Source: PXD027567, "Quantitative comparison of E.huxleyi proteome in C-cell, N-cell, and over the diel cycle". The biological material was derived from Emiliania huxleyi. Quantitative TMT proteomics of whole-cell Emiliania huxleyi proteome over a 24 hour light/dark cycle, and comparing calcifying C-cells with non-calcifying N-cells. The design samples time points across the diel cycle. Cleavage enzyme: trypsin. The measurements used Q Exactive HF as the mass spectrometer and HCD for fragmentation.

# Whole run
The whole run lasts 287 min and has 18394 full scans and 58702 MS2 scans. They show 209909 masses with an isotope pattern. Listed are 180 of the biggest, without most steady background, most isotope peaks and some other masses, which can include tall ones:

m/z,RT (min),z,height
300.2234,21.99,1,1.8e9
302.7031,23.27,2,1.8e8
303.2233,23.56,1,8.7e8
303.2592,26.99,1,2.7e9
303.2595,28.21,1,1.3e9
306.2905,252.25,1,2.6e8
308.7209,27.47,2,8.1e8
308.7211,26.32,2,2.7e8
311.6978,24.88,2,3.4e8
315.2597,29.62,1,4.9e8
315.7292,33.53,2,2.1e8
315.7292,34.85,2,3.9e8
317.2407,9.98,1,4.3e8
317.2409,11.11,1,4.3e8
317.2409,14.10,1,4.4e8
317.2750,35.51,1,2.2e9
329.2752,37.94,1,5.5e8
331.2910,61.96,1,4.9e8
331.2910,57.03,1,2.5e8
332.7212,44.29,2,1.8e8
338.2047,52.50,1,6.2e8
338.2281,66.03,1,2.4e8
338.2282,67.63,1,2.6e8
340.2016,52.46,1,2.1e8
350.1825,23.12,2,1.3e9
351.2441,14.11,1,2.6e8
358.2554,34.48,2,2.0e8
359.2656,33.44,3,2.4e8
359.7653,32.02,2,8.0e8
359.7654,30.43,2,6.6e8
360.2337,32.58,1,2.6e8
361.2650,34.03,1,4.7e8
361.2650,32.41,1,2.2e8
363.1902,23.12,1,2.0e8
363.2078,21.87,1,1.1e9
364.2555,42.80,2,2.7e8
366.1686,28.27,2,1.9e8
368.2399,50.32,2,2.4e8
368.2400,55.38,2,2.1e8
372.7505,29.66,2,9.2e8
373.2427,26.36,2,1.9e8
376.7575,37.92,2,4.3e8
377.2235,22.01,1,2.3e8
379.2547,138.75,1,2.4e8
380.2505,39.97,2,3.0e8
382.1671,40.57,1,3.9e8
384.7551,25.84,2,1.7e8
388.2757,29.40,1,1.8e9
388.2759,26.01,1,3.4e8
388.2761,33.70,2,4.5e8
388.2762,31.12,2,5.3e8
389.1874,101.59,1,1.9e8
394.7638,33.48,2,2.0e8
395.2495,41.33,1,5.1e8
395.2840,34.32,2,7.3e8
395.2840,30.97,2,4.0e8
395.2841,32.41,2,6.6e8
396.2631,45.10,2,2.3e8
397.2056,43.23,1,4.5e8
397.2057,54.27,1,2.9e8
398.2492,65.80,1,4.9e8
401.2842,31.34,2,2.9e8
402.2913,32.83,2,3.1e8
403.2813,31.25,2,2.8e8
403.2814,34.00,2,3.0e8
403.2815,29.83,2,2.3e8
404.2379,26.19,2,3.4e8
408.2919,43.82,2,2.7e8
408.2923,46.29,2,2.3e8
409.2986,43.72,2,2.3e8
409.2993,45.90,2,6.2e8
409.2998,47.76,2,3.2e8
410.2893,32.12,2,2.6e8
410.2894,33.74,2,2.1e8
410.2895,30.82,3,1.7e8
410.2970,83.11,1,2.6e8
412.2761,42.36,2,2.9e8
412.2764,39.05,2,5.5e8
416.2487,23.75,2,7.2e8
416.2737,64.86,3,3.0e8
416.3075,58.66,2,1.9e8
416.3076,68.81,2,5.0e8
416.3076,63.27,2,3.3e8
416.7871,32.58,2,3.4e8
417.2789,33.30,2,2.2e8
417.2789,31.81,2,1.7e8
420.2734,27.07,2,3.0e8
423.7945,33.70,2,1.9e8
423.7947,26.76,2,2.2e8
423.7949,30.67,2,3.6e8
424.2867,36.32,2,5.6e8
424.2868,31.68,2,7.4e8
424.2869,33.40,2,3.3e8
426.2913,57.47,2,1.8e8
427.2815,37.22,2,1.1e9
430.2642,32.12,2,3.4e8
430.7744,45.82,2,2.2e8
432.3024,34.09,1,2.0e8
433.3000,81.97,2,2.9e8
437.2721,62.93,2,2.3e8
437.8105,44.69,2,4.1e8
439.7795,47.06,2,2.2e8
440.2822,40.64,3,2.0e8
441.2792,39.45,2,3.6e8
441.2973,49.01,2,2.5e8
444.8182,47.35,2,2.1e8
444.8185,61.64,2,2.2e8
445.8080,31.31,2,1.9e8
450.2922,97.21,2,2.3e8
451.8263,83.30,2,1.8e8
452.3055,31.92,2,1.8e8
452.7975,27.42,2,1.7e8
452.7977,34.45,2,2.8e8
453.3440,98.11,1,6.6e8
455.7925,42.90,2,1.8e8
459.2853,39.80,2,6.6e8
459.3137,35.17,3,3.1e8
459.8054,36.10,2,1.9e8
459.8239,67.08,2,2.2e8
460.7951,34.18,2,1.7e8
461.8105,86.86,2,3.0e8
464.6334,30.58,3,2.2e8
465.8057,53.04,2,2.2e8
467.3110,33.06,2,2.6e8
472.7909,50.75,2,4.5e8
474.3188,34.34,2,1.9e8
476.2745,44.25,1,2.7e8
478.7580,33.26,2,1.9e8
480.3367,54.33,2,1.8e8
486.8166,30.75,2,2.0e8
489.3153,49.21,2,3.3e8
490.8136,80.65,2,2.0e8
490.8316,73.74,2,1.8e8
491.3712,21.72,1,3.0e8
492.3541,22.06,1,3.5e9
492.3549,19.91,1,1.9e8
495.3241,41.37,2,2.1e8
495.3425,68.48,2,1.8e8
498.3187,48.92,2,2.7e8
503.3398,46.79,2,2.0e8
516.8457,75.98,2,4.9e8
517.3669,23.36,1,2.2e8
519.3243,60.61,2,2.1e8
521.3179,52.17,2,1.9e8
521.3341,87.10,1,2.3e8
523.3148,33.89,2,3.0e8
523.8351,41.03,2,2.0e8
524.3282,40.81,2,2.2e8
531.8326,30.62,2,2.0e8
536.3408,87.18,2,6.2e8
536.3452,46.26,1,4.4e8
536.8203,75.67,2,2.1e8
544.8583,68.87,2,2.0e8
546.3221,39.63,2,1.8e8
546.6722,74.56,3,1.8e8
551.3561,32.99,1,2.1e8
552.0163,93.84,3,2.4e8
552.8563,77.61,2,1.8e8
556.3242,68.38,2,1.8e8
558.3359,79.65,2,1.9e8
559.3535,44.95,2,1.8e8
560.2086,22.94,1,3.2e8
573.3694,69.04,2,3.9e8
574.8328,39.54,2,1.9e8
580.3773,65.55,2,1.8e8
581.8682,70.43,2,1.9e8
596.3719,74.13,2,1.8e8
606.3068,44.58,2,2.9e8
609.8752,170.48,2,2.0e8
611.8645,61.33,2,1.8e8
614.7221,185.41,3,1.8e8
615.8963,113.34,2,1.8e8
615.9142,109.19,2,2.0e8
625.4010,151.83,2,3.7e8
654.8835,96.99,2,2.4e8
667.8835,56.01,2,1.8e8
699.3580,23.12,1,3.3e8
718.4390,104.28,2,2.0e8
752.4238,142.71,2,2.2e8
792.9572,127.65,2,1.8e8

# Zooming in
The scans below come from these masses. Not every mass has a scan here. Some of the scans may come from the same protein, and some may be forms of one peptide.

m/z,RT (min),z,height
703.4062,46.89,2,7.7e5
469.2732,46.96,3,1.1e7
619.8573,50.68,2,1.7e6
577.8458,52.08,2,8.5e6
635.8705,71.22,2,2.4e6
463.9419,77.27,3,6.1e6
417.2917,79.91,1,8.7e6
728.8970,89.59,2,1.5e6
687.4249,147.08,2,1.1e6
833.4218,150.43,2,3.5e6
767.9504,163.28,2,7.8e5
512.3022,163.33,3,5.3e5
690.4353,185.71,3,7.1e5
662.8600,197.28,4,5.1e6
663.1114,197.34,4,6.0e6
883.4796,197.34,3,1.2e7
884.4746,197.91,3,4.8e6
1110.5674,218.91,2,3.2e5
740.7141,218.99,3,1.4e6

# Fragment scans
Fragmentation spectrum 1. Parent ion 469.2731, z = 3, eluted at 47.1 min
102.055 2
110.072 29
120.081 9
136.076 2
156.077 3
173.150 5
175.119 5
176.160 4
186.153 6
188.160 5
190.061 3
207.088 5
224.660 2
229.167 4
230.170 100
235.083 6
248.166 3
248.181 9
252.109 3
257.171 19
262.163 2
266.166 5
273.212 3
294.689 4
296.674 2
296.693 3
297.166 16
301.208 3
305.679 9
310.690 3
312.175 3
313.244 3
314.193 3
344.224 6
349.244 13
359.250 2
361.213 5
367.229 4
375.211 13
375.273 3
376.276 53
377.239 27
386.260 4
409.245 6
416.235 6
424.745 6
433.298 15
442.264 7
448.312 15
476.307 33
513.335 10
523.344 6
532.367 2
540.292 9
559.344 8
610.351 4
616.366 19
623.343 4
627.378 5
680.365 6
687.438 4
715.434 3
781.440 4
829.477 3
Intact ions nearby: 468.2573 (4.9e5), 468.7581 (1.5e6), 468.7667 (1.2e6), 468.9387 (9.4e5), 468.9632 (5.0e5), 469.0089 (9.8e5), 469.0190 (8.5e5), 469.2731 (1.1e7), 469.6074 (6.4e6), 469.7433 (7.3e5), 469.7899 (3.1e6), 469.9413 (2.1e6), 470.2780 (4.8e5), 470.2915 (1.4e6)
Likeliest peptide: (tmt)-FVM(ox)GVNHK(tmt)
Estimated confidence: very strong, 99%
Protein: Glyceraldehyde 3-phosphate dehydrogenase (EMIHUDRAFT_437834, R1DPS6)
Assigned peaks: 110.07 -> imm(H) | 120.08 -> imm(F) | 230.17 -> cleaved tag | 252.11 -> int(NH) | 257.17 -> y2++ | 305.68 -> y3-NH3++ | 314.19 -> y3++ | 349.24 -> a1 | 359.25 -> y1-NH3 | 376.28 -> y1 | 377.24 -> b1 | 448.31 -> a2 | 476.31 -> b2 | 513.34 -> y2 | 559.34 -> b3-CH4SO | 610.35 -> y3-NH3 | 616.37 -> b4-CH4SO | 623.34 -> b3 | 627.38 -> y3 | 680.37 -> b4 | 715.43 -> b5-CH4SO | 829.48 -> b6-CH4SO

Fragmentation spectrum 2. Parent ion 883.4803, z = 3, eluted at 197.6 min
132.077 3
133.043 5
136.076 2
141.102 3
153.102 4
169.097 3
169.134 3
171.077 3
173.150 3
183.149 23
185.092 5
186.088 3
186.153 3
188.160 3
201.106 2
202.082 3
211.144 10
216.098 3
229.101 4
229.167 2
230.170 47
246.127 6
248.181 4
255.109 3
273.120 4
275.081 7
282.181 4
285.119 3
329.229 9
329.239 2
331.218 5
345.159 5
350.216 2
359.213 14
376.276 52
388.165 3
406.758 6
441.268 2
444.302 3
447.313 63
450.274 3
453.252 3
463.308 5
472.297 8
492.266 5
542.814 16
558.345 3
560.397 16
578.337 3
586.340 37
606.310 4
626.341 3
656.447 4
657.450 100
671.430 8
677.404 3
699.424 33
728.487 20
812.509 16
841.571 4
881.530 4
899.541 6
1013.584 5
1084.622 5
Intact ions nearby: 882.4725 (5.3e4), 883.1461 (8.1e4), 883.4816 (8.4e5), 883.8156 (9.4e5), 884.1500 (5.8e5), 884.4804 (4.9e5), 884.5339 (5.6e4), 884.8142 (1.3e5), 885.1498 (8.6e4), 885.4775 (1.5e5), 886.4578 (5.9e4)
Likeliest peptide: (tmt)-EINILSNASC(cam)TTNC(cam)LAPLAK(tmt)
Estimated confidence: very strong, 99%
Protein: Glyceraldehyde 3-phosphate dehydrogenase (EMIHUDRAFT_437834, R1DPS6)
Assigned peaks: 133.04 -> imm(C(cam)) | 141.10 -> int(AP-CO) | 169.10 -> int(AP) | 183.15 -> int(PL-CO) | 186.09 -> int(NA) | 202.08 -> int(SN) | 211.14 -> int(PL) | 216.10 -> int(TN) | 230.17 -> cleaved tag | 255.11 -> int(SNA-H2O) | 273.12 -> int(SNA) | 275.08 -> int(NC(cam)) | 282.18 -> int(LAP) | 329.23 -> y4++ | 331.22 -> a1 | 345.16 -> int(C(cam)LA) | 359.21 -> b1 | 376.28 -> y1 | 388.17 -> int(NC(cam)L) | 444.30 -> a2 | 447.31 -> y2 | 472.30 -> b2 | 558.35 -> a3 | 560.40 -> y3 | 586.34 -> b3 | 657.45 -> y4 | 671.43 -> a4 | 699.42 -> b4 | 728.49 -> y5 | 812.51 -> b5 | 841.57 -> y6 | 881.53 -> b6-H2O | 899.54 -> b6 | 1013.58 -> b7 | 1084.62 -> b8

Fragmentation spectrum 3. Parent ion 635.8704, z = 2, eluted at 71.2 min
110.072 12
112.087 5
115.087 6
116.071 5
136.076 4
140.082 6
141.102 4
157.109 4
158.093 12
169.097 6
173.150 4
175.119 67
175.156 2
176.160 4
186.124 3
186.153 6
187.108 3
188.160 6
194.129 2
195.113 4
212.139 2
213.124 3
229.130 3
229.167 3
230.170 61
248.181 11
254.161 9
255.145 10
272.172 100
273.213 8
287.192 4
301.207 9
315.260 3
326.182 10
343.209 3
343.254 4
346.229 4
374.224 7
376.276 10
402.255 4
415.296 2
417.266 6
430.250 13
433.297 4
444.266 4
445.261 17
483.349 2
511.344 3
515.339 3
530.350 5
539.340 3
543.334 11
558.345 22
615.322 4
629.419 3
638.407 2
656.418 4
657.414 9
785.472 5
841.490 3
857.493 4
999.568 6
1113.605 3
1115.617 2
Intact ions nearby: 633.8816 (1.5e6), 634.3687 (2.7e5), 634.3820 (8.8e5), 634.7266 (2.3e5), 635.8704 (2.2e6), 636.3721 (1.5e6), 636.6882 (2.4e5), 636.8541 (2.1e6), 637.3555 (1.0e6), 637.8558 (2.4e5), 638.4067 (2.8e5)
Likeliest peptide: (tmt)-AELLGGSAPAR
Estimated confidence: moderate, 80%
Lower-ranked matches: (tmt)-AELLGGSAAPR - very weak, 10%
The peaks leave doubt about the order of one residue pair.
Protein: SOUL heme-binding protein (EHUX00137_LOCUS40611, A0A7S3TLB8), if the peptide is right
Assigned peaks (top candidate): 112.09 -> imm(R-NH3) | 157.11 -> y1-H2O | 158.09 -> y1-NH3 | 175.12 -> y1 | 229.13 -> y2-NH3 | 230.17 -> cleaved tag | 273.21 -> a1 | 301.21 -> b1 | 326.18 -> y3-NH3 | 343.21 -> y3 | 402.26 -> a2 | 430.25 -> b2 | 515.34 -> a3 | 543.33 -> b3 | 615.32 -> y7 | 638.41 -> b4-H2O | 656.42 -> b4 | 841.49 -> y9 | 857.49 -> b7
Probable co-eluting peptide: (tmt)-GSALVQVDPR/2 at m/z 635.87, with 272.17 -> y2 | 374.22 -> b2 | 445.26 -> b3 | 558.35 -> b4 | 657.41 -> b5 | 785.47 -> b6 | 999.57 -> b8

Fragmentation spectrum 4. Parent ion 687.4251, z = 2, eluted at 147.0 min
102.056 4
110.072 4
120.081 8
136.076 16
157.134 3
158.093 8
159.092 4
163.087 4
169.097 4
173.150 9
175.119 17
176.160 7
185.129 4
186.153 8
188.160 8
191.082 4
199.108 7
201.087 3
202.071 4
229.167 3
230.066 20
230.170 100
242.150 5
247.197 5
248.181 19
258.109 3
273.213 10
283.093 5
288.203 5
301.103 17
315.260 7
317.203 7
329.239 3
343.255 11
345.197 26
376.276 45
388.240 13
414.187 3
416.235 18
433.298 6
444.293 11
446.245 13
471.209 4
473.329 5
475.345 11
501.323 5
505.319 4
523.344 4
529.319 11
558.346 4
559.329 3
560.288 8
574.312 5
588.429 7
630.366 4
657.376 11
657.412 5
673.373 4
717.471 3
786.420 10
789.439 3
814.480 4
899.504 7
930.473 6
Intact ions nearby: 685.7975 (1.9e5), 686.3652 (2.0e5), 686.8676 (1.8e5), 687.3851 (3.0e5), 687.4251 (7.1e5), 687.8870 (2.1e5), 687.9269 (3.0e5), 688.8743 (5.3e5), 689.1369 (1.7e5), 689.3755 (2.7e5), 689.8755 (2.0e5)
Likeliest peptide: (tmt)-DALQELVK(tmt)
Estimated confidence: very strong, 99%
Protein: HIT domain-containing protein (EHUX00137_LOCUS27856, A0A6V2T5D7)
Assigned peaks: 102.06 -> imm(E) | 230.17 -> cleaved tag | 317.20 -> a1 | 345.20 -> b1 | 376.28 -> y1 | 388.24 -> a2 | 416.24 -> b2 | 475.35 -> y2 | 501.32 -> a3 | 529.32 -> b3 | 588.43 -> y3 | 657.38 -> b4 | 717.47 -> y4 | 786.42 -> b5 | 899.50 -> b6

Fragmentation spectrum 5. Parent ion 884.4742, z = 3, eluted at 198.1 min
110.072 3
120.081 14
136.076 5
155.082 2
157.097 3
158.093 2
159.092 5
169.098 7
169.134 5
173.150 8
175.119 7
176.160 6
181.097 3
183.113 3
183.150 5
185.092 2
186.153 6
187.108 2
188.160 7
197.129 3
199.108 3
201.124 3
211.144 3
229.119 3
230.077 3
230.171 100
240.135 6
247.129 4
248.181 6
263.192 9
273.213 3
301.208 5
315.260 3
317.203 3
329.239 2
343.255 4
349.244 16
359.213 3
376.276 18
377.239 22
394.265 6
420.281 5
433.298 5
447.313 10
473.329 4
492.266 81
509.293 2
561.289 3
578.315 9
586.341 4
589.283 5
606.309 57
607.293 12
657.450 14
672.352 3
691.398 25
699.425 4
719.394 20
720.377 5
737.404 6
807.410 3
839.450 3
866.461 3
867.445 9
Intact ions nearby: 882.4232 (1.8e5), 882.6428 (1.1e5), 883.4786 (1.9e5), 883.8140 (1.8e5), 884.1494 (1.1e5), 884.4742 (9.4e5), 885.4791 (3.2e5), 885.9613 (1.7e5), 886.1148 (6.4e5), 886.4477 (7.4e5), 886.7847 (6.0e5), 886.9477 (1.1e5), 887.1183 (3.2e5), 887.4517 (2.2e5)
Likeliest peptide: (tmt)-EINILSN(deam)ASC(cam)TTNC(cam)LAPLAK(tmt) as its M+2 isotope
Estimated confidence: very weak, 20%
Lower-ranked matches: (tmt)-EINILSNASC(cam)TTN(deam)C(cam)LAPLAK(tmt) as its M+2 isotope - very weak, 15%
Protein: Glyceraldehyde 3-phosphate dehydrogenase (EMIHUDRAFT_437834, R1DPS6), if the peptide is right
Assigned peaks (top candidate): 230.17 -> cleaved tag | 359.21 -> b1 | 376.28 -> y1 | 447.31 -> y2 | 586.34 -> b3 | 657.45 -> y4 | 699.43 -> b4

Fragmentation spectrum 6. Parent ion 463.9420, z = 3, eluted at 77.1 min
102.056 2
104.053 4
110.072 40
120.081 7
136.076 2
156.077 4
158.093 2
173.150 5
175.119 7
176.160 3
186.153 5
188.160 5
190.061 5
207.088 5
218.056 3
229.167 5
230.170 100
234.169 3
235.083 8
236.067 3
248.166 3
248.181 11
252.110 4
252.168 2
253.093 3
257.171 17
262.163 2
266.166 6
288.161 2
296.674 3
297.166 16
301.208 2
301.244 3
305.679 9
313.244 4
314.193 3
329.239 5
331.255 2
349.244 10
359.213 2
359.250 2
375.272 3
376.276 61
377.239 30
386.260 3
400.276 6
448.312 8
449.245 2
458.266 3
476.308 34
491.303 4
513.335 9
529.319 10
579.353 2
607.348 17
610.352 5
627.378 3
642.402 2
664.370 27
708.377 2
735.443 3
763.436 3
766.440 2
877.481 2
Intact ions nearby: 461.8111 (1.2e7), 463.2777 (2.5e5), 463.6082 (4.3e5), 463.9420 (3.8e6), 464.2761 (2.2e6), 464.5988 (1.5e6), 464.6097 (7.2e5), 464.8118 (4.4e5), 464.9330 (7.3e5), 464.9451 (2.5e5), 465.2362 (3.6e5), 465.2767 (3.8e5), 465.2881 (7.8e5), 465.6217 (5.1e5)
Compared with scan 1, this peptide measures about 15.99 Da lighter. Recurring here: that scan's b1, b2, y1, y2, y2++, y3 and y3++. Shifted by that mass: that scan's b3 to 607.35, b4 to 664.37.
Likeliest peptide: (tmt)-FVMGVNHK(tmt)
Estimated confidence: very strong, 99%
Protein: Glyceraldehyde 3-phosphate dehydrogenase (EMIHUDRAFT_437834, R1DPS6)
Assigned peaks: 104.05 -> imm(M) | 110.07 -> imm(H) | 120.08 -> imm(F) | 230.17 -> cleaved tag | 252.11 -> int(NH) | 257.17 -> y2++ | 305.68 -> y3-NH3++ | 314.19 -> y3++ | 349.24 -> a1 | 359.25 -> y1-NH3 | 376.28 -> y1 | 377.24 -> b1 | 448.31 -> a2 | 449.25 -> y6-NH3++ | 458.27 -> precursor-NH3+++ | 476.31 -> b2 | 513.34 -> y2 | 579.35 -> a3 | 607.35 -> b3 | 610.35 -> y3-NH3 | 627.38 -> y3 | 664.37 -> b4 | 735.44 -> a5 | 763.44 -> b5 | 766.44 -> y5-NH3 | 877.48 -> b6

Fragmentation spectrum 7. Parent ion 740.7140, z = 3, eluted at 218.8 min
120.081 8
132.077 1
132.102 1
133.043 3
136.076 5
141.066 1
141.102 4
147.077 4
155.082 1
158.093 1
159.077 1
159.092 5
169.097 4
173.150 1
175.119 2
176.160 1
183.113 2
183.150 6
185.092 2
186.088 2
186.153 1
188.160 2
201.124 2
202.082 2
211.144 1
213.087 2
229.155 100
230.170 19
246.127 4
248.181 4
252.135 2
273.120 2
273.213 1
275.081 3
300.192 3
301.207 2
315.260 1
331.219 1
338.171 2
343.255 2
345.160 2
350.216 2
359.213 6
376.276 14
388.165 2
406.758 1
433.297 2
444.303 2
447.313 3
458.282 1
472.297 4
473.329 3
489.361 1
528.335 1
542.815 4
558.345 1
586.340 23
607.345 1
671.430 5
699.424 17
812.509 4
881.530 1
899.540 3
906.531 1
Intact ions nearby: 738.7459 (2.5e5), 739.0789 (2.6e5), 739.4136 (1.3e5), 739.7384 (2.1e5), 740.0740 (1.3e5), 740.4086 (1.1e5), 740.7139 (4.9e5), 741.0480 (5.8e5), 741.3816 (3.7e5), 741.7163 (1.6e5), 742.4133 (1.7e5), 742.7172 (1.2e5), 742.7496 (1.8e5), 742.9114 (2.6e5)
Compared with scan 2, this peptide measures about 428.30 Da lighter. Recurring here: that scan's b1, b2, b3, b4, b5 and b6. Moved by the same mass: that scan's y3 to 132.10 (y1 here), y4 to 229.16 (y2 here), y5 to 300.19 (y3 here).
Likeliest peptide: (tmt)-EINILSNASC(cam)TTNC(cam)LAPL
Estimated confidence: very strong, 99%
Protein: Glyceraldehyde 3-phosphate dehydrogenase (EMIHUDRAFT_437834, R1DPS6)
Assigned peaks: 132.10 -> y1 | 133.04 -> imm(C(cam)) | 141.07 -> int(AS-H2O) | 141.10 -> int(AP-CO) | 158.09 -> int(NA-CO) | 159.08 -> int(AS) | 169.10 -> int(AP) | 183.11 -> int(LS-H2O) | 186.09 -> int(NA) | 201.12 -> int(LS) | 202.08 -> int(SN) | 211.14 -> y2-H2O | 229.16 -> y2 | 230.17 -> cleaved tag | 273.12 -> int(SNA) | 275.08 -> int(NC(cam)) | 300.19 -> y3 | 331.22 -> a1 | 345.16 -> int(C(cam)LA) | 359.21 -> b1 | 388.17 -> int(NC(cam)L) | 444.30 -> a2 | 472.30 -> b2 | 558.35 -> a3 | 586.34 -> b3 | 671.43 -> a4 | 699.42 -> b4 | 812.51 -> b5 | 881.53 -> b6-H2O | 899.54 -> b6

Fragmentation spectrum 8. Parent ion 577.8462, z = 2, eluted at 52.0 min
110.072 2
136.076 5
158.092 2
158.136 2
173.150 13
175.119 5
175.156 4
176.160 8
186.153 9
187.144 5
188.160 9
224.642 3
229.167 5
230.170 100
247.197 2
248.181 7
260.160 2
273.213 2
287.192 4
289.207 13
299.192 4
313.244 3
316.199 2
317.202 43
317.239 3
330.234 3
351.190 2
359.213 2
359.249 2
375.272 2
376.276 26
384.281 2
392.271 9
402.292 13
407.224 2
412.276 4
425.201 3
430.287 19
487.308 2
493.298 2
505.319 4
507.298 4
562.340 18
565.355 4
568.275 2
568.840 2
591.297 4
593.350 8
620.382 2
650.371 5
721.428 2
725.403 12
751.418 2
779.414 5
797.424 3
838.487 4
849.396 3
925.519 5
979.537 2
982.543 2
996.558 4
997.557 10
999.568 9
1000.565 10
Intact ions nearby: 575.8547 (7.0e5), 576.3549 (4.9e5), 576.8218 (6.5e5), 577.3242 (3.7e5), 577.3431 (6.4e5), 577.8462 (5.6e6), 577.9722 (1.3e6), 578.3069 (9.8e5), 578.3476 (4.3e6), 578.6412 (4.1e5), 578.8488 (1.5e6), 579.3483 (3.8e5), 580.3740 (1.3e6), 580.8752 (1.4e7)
Likeliest peptide: unassigned

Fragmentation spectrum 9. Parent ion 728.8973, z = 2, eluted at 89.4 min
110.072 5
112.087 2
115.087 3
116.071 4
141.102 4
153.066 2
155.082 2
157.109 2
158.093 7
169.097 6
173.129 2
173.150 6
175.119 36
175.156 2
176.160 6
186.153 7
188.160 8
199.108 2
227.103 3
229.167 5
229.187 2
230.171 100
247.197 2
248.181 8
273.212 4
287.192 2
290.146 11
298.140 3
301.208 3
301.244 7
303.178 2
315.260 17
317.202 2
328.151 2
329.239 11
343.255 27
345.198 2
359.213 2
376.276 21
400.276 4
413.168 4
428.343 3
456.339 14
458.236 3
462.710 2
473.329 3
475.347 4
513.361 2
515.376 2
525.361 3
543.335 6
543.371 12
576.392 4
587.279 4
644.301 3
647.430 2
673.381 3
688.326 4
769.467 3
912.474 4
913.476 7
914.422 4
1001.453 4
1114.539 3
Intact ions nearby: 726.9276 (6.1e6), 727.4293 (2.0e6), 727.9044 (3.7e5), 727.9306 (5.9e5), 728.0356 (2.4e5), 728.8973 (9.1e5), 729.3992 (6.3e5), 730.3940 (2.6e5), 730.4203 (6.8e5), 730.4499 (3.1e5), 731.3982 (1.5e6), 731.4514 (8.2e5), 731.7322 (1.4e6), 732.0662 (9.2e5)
Likeliest peptide: (tmt)-LLSPETPAEDR
Estimated confidence: very strong, 99%
Protein: SOUL heme-binding protein (EHUX00137_LOCUS40611, A0A7S3TLB8)
Assigned peaks: 112.09 -> imm(R-NH3) | 157.11 -> y1-H2O | 158.09 -> y1-NH3 | 175.12 -> y1 | 230.17 -> cleaved tag | 290.15 -> y2 | 298.14 -> int(PAE) | 315.26 -> a1 | 328.15 -> int(PET) | 343.26 -> b1 | 413.17 -> int(PAED) | 428.34 -> a2 | 456.34 -> b2 | 515.38 -> a3 | 525.36 -> b3-H2O | 543.37 -> b3 | 587.28 -> y5 | 688.33 -> y6 | 769.47 -> b5 | 914.42 -> y8 | 1001.45 -> y9 | 1114.54 -> y10

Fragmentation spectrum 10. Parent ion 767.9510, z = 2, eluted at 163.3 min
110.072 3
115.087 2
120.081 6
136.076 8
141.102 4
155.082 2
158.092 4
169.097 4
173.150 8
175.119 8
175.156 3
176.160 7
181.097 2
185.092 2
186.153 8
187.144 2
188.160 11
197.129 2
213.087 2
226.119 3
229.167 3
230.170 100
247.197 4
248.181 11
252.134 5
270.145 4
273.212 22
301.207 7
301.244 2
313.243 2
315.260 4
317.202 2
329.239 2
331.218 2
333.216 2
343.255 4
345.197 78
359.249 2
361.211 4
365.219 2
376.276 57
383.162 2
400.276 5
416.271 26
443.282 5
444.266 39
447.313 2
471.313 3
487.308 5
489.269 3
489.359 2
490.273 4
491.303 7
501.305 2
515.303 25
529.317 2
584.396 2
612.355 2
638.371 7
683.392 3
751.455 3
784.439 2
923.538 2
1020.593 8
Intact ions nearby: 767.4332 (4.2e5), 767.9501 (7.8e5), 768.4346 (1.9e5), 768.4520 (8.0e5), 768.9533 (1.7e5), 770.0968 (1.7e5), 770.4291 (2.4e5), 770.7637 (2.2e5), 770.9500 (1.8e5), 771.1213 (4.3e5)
Likeliest peptide: (tmt)-DVAPATLFDK(tmt)
Estimated confidence: very strong, 99%
Protein: HIT domain-containing protein (EHUX00137_LOCUS27856, A0A6V2T5D7)
Assigned peaks: 120.08 -> imm(F) | 141.10 -> int(AP-CO) | 169.10 -> int(AP) | 230.17 -> cleaved tag | 252.13 -> int(PAT-H2O) | 270.15 -> int(PAT) | 317.20 -> a1 | 345.20 -> b1 | 359.25 -> y1-NH3 | 376.28 -> y1 | 416.27 -> a2 | 444.27 -> b2 | 487.31 -> a3 | 491.30 -> y2 | 515.30 -> b3 | 612.36 -> b4 | 638.37 -> y3 | 683.39 -> b5 | 751.46 -> y4 | 784.44 -> b6 | 923.54 -> y6 | 1020.59 -> y7

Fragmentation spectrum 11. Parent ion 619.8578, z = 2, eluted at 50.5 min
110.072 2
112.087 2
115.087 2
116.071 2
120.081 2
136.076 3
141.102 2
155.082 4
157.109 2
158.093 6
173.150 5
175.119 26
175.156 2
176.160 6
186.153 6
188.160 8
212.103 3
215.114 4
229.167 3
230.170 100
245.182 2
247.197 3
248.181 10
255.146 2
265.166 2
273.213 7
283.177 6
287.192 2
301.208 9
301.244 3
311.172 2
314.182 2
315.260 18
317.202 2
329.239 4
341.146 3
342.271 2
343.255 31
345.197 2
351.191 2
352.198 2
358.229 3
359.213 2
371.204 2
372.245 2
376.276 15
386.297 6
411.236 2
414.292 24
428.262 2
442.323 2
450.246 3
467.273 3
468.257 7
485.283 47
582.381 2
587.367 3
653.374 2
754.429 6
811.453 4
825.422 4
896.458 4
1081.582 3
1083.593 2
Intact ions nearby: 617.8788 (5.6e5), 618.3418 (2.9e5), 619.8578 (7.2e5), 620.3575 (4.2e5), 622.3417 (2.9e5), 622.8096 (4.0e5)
Likeliest peptide: (tmt)-LAPAGDGPGVR
Estimated confidence: very strong, 99%
Protein: Uncharacterized protein (EHUX00137_LOCUS19989, A0A7S3SFQ0)
Assigned peaks: 112.09 -> imm(R-NH3) | 155.08 -> int(GP) | 157.11 -> y1-H2O | 158.09 -> y1-NH3 | 175.12 -> y1 | 212.10 -> int(GPG) | 230.17 -> cleaved tag | 311.17 -> int(GPGV) | 314.18 -> y3-NH3 | 315.26 -> a1 | 341.15 -> int(PAGD) | 343.26 -> b1 | 386.30 -> a2 | 411.24 -> y4-NH3 | 414.29 -> b2 | 428.26 -> y4 | 468.26 -> y5-NH3 | 485.28 -> y5 | 582.38 -> b4 | 754.43 -> b6 | 811.45 -> b7 | 825.42 -> y9 | 896.46 -> y10

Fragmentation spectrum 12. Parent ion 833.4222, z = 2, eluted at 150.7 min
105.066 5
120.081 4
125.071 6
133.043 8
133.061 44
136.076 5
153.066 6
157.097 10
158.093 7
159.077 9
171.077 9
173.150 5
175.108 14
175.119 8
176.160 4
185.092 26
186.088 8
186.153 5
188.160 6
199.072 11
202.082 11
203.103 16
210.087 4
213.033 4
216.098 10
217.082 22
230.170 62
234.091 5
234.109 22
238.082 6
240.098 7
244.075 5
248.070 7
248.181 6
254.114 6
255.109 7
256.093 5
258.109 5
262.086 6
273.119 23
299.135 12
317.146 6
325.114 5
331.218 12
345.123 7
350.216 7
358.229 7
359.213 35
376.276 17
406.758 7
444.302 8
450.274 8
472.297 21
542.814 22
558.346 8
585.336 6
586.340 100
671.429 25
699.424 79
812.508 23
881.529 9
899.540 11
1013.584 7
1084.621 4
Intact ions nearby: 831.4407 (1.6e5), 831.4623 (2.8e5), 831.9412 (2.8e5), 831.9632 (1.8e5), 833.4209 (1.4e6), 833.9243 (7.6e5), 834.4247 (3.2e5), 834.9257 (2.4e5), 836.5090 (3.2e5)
Relative to scan 7, the neutral mass is about 554.29 Da lighter. Shared peaks include scan 7's b1, b2, b3, b4, b5 and b6.
Likeliest peptide: (tmt)-EINILSNASC(cam)TTN
Estimated confidence: very strong, 99%
Protein: Glyceraldehyde 3-phosphate dehydrogenase (EMIHUDRAFT_437834, R1DPS6)
Assigned peaks: 133.04 -> imm(C(cam)) | 133.06 -> y1 | 158.09 -> int(NA-CO) | 159.08 -> int(AS) | 175.11 -> int(TT-CO) | 185.09 -> int(TT-H2O) | 186.09 -> int(NA) | 202.08 -> int(SN) | 203.10 -> int(TT) | 216.10 -> y2-H2O | 217.08 -> y2-NH3 | 230.17 -> cleaved tag | 234.09 -> int(C(cam)T-CO) | 234.11 -> y2 | 244.08 -> int(C(cam)T-H2O) | 248.07 -> int(SC(cam)) | 255.11 -> int(SNA-H2O) | 262.09 -> int(C(cam)T) | 273.12 -> int(SNA) | 317.15 -> y3-H2O | 331.22 -> a1 | 359.21 -> b1 | 444.30 -> a2 | 472.30 -> b2 | 558.35 -> a3 | 586.34 -> b3 | 671.43 -> a4 | 699.42 -> b4 | 812.51 -> b5 | 881.53 -> b6-H2O | 899.54 -> b6 | 1013.58 -> b7 | 1084.62 -> b8

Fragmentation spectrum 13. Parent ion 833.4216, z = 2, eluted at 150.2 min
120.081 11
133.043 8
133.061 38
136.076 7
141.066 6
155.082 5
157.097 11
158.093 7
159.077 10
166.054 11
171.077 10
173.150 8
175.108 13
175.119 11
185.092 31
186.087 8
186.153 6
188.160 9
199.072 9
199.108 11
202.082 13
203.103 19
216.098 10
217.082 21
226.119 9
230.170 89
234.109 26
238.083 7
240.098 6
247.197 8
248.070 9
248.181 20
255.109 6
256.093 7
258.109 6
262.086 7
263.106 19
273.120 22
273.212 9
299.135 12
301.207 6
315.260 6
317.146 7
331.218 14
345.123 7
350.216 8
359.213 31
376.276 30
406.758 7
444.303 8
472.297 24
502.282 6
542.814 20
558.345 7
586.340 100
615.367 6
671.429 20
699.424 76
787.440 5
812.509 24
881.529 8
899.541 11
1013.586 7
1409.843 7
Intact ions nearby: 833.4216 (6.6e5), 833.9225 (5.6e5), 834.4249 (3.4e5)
Same precursor as scan 12. Shared peaks include that scan's b2, b3, b4, b5, b6, b7, y1 and y2.
Likeliest peptide: (tmt)-EINILSNASC(cam)TTN
Estimated confidence: very strong, 99%
Protein: Glyceraldehyde 3-phosphate dehydrogenase (EMIHUDRAFT_437834, R1DPS6)
Assigned peaks: 133.04 -> imm(C(cam)) | 133.06 -> y1 | 141.07 -> int(AS-H2O) | 158.09 -> int(NA-CO) | 159.08 -> int(AS) | 175.11 -> int(TT-CO) | 185.09 -> int(TT-H2O) | 186.09 -> int(NA) | 202.08 -> int(SN) | 203.10 -> int(TT) | 216.10 -> y2-H2O | 217.08 -> y2-NH3 | 230.17 -> cleaved tag | 234.11 -> y2 | 248.07 -> int(SC(cam)) | 255.11 -> int(SNA-H2O) | 262.09 -> int(C(cam)T) | 273.12 -> int(SNA) | 317.15 -> y3-H2O | 331.22 -> a1 | 359.21 -> b1 | 444.30 -> a2 | 472.30 -> b2 | 558.35 -> a3 | 586.34 -> b3 | 671.43 -> a4 | 699.42 -> b4 | 812.51 -> b5 | 881.53 -> b6-H2O | 899.54 -> b6 | 1013.59 -> b7

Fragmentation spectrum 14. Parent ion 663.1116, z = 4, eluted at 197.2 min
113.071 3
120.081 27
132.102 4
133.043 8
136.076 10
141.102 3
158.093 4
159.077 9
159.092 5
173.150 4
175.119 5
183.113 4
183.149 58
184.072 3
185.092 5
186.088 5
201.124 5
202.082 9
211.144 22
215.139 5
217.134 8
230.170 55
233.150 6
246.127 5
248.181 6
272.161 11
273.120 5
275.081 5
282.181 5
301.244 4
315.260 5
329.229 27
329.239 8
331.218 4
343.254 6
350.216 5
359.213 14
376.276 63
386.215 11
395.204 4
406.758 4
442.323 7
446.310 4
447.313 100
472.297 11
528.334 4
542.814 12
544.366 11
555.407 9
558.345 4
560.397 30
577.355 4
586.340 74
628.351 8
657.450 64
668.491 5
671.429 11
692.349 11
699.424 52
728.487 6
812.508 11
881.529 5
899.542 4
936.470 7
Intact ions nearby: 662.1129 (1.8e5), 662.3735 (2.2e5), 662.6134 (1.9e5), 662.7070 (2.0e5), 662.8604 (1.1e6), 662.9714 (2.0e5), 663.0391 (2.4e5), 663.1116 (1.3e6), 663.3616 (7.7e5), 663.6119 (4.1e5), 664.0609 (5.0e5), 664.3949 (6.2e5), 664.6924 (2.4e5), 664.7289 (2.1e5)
Likeliest peptide: (tmt)-EINILSNASC(cam)TTNC(cam)LAPLAK(tmt) as its M+1 isotope
Estimated confidence: very strong, 99%
Protein: Glyceraldehyde 3-phosphate dehydrogenase (EMIHUDRAFT_437834, R1DPS6)
Assigned peaks: 133.04 -> imm(C(cam)) | 158.09 -> int(NA-CO) | 159.08 -> int(AS) | 183.11 -> int(LS-H2O) | 183.15 -> int(PL-CO) | 184.07 -> int(SN-H2O) | 186.09 -> int(NA) | 201.12 -> int(LS) | 202.08 -> int(SN) | 211.14 -> int(PL) | 230.17 -> cleaved tag | 273.12 -> int(SNA) | 275.08 -> int(NC(cam)) | 282.18 -> int(LAP) | 329.23 -> y4++ | 331.22 -> a1 | 359.21 -> b1 | 376.28 -> y1 | 447.31 -> y2 | 472.30 -> b2 | 558.35 -> a3 | 560.40 -> y3 | 586.34 -> b3 | 657.45 -> y4 | 671.43 -> a4 | 699.42 -> b4 | 728.49 -> y5 | 812.51 -> b5 | 881.53 -> b6-H2O | 899.54 -> b6

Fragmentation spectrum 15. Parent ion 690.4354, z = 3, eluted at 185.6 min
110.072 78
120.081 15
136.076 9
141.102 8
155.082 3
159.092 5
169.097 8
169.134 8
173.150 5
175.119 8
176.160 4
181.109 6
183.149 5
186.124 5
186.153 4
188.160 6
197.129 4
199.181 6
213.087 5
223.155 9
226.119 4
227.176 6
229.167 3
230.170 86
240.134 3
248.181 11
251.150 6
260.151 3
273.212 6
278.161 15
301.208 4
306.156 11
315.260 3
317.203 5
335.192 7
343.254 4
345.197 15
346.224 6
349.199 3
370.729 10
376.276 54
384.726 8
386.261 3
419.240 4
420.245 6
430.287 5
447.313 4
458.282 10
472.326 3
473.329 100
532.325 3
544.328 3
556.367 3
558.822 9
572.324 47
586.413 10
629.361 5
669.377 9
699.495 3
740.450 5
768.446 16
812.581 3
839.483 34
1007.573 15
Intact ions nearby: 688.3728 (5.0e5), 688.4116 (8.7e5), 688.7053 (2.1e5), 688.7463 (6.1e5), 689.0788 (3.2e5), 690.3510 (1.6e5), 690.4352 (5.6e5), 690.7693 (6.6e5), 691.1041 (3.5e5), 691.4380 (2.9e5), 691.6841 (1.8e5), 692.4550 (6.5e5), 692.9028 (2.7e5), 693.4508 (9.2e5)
Likeliest peptide: (tmt)-DINPVAPAHILIIPK(tmt)
Estimated confidence: very strong, 99%
Protein: HIT domain-containing protein (EHUX00137_LOCUS27856, A0A6V2T5D7)
Assigned peaks: 110.07 -> imm(H) | 141.10 -> int(AP-CO) | 169.10 -> int(AP) | 169.13 -> int(PV-CO) | 197.13 -> int(PV) | 199.18 -> int(IL-CO) | 223.16 -> int(HI-CO) | 227.18 -> int(IL) | 230.17 -> cleaved tag | 240.13 -> int(APA) | 251.15 -> int(HI) | 306.16 -> int(PAH) | 317.20 -> a1 | 345.20 -> b1 | 376.28 -> y1 | 419.24 -> int(PAHI) | 430.29 -> a2 | 458.28 -> b2 | 473.33 -> y2 | 532.33 -> int(PAHIL) | 544.33 -> a3 | 572.32 -> b3 | 586.41 -> y3 | 629.36 -> b10++ | 669.38 -> b4 | 699.50 -> y4 | 740.45 -> a5 | 768.45 -> b5 | 812.58 -> y5 | 839.48 -> b6 | 1007.57 -> b8

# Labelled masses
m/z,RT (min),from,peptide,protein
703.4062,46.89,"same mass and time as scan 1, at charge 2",(tmt)-FVM(ox)GVNHK(tmt),Glyceraldehyde 3-phosphate dehydrogenase (R1DPS6)
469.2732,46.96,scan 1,(tmt)-FVM(ox)GVNHK(tmt),Glyceraldehyde 3-phosphate dehydrogenase (R1DPS6)
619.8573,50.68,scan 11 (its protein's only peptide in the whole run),(tmt)-LAPAGDGPGVR,Uncharacterized protein (A0A7S3SFQ0) (rests on one peptide)
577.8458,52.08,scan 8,unassigned,-
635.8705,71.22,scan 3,(tmt)-AELLGGSAPAR (uncertain),"SOUL heme-binding protein (A0A7S3TLB8), if the peptide is right"
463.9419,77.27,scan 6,(tmt)-FVMGVNHK(tmt),Glyceraldehyde 3-phosphate dehydrogenase (R1DPS6)
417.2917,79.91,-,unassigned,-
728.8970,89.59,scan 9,(tmt)-LLSPETPAEDR,SOUL heme-binding protein (A0A7S3TLB8)
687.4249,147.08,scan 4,(tmt)-DALQELVK(tmt),HIT domain-containing protein (A0A6V2T5D7)
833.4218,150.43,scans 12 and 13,(tmt)-EINILSNASC(cam)TTN,Glyceraldehyde 3-phosphate dehydrogenase (R1DPS6)
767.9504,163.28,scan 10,(tmt)-DVAPATLFDK(tmt),HIT domain-containing protein (A0A6V2T5D7)
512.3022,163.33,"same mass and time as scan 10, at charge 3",(tmt)-DVAPATLFDK(tmt),HIT domain-containing protein (A0A6V2T5D7)
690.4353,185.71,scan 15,(tmt)-DINPVAPAHILIIPK(tmt),HIT domain-containing protein (A0A6V2T5D7)
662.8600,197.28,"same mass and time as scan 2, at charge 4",(tmt)-EINILSNASC(cam)TTNC(cam)LAPLAK(tmt),Glyceraldehyde 3-phosphate dehydrogenase (R1DPS6)
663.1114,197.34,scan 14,(tmt)-EINILSNASC(cam)TTNC(cam)LAPLAK(tmt) as its M+1 isotope,Glyceraldehyde 3-phosphate dehydrogenase (R1DPS6)
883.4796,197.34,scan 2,(tmt)-EINILSNASC(cam)TTNC(cam)LAPLAK(tmt),Glyceraldehyde 3-phosphate dehydrogenase (R1DPS6)
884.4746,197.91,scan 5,(tmt)-EINILSN(deam)ASC(cam)TTNC(cam)LAPLAK(tmt) as its M+2 isotope (only a guess),"Glyceraldehyde 3-phosphate dehydrogenase (R1DPS6), if the peptide is right"
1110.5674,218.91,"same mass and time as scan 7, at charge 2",(tmt)-EINILSNASC(cam)TTNC(cam)LAPL,Glyceraldehyde 3-phosphate dehydrogenase (R1DPS6)
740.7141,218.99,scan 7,(tmt)-EINILSNASC(cam)TTNC(cam)LAPL,Glyceraldehyde 3-phosphate dehydrogenase (R1DPS6)

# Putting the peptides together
- Scans 1, 2, 6, 7, 12, 13 and 14: 4 peptides of Glyceraldehyde 3-phosphate dehydrogenase (EMIHUDRAFT_437834, R1DPS6). These scans cover residues 131-138 and 143-162 of its 280 residues. Scan 5 may belong here too.
- Scans 4, 10 and 15: 3 peptides of HIT domain-containing protein (EHUX00137_LOCUS27856, A0A6V2T5D7). These scans cover residues 145-152, 257-266 and 288-302 of its 372 residues.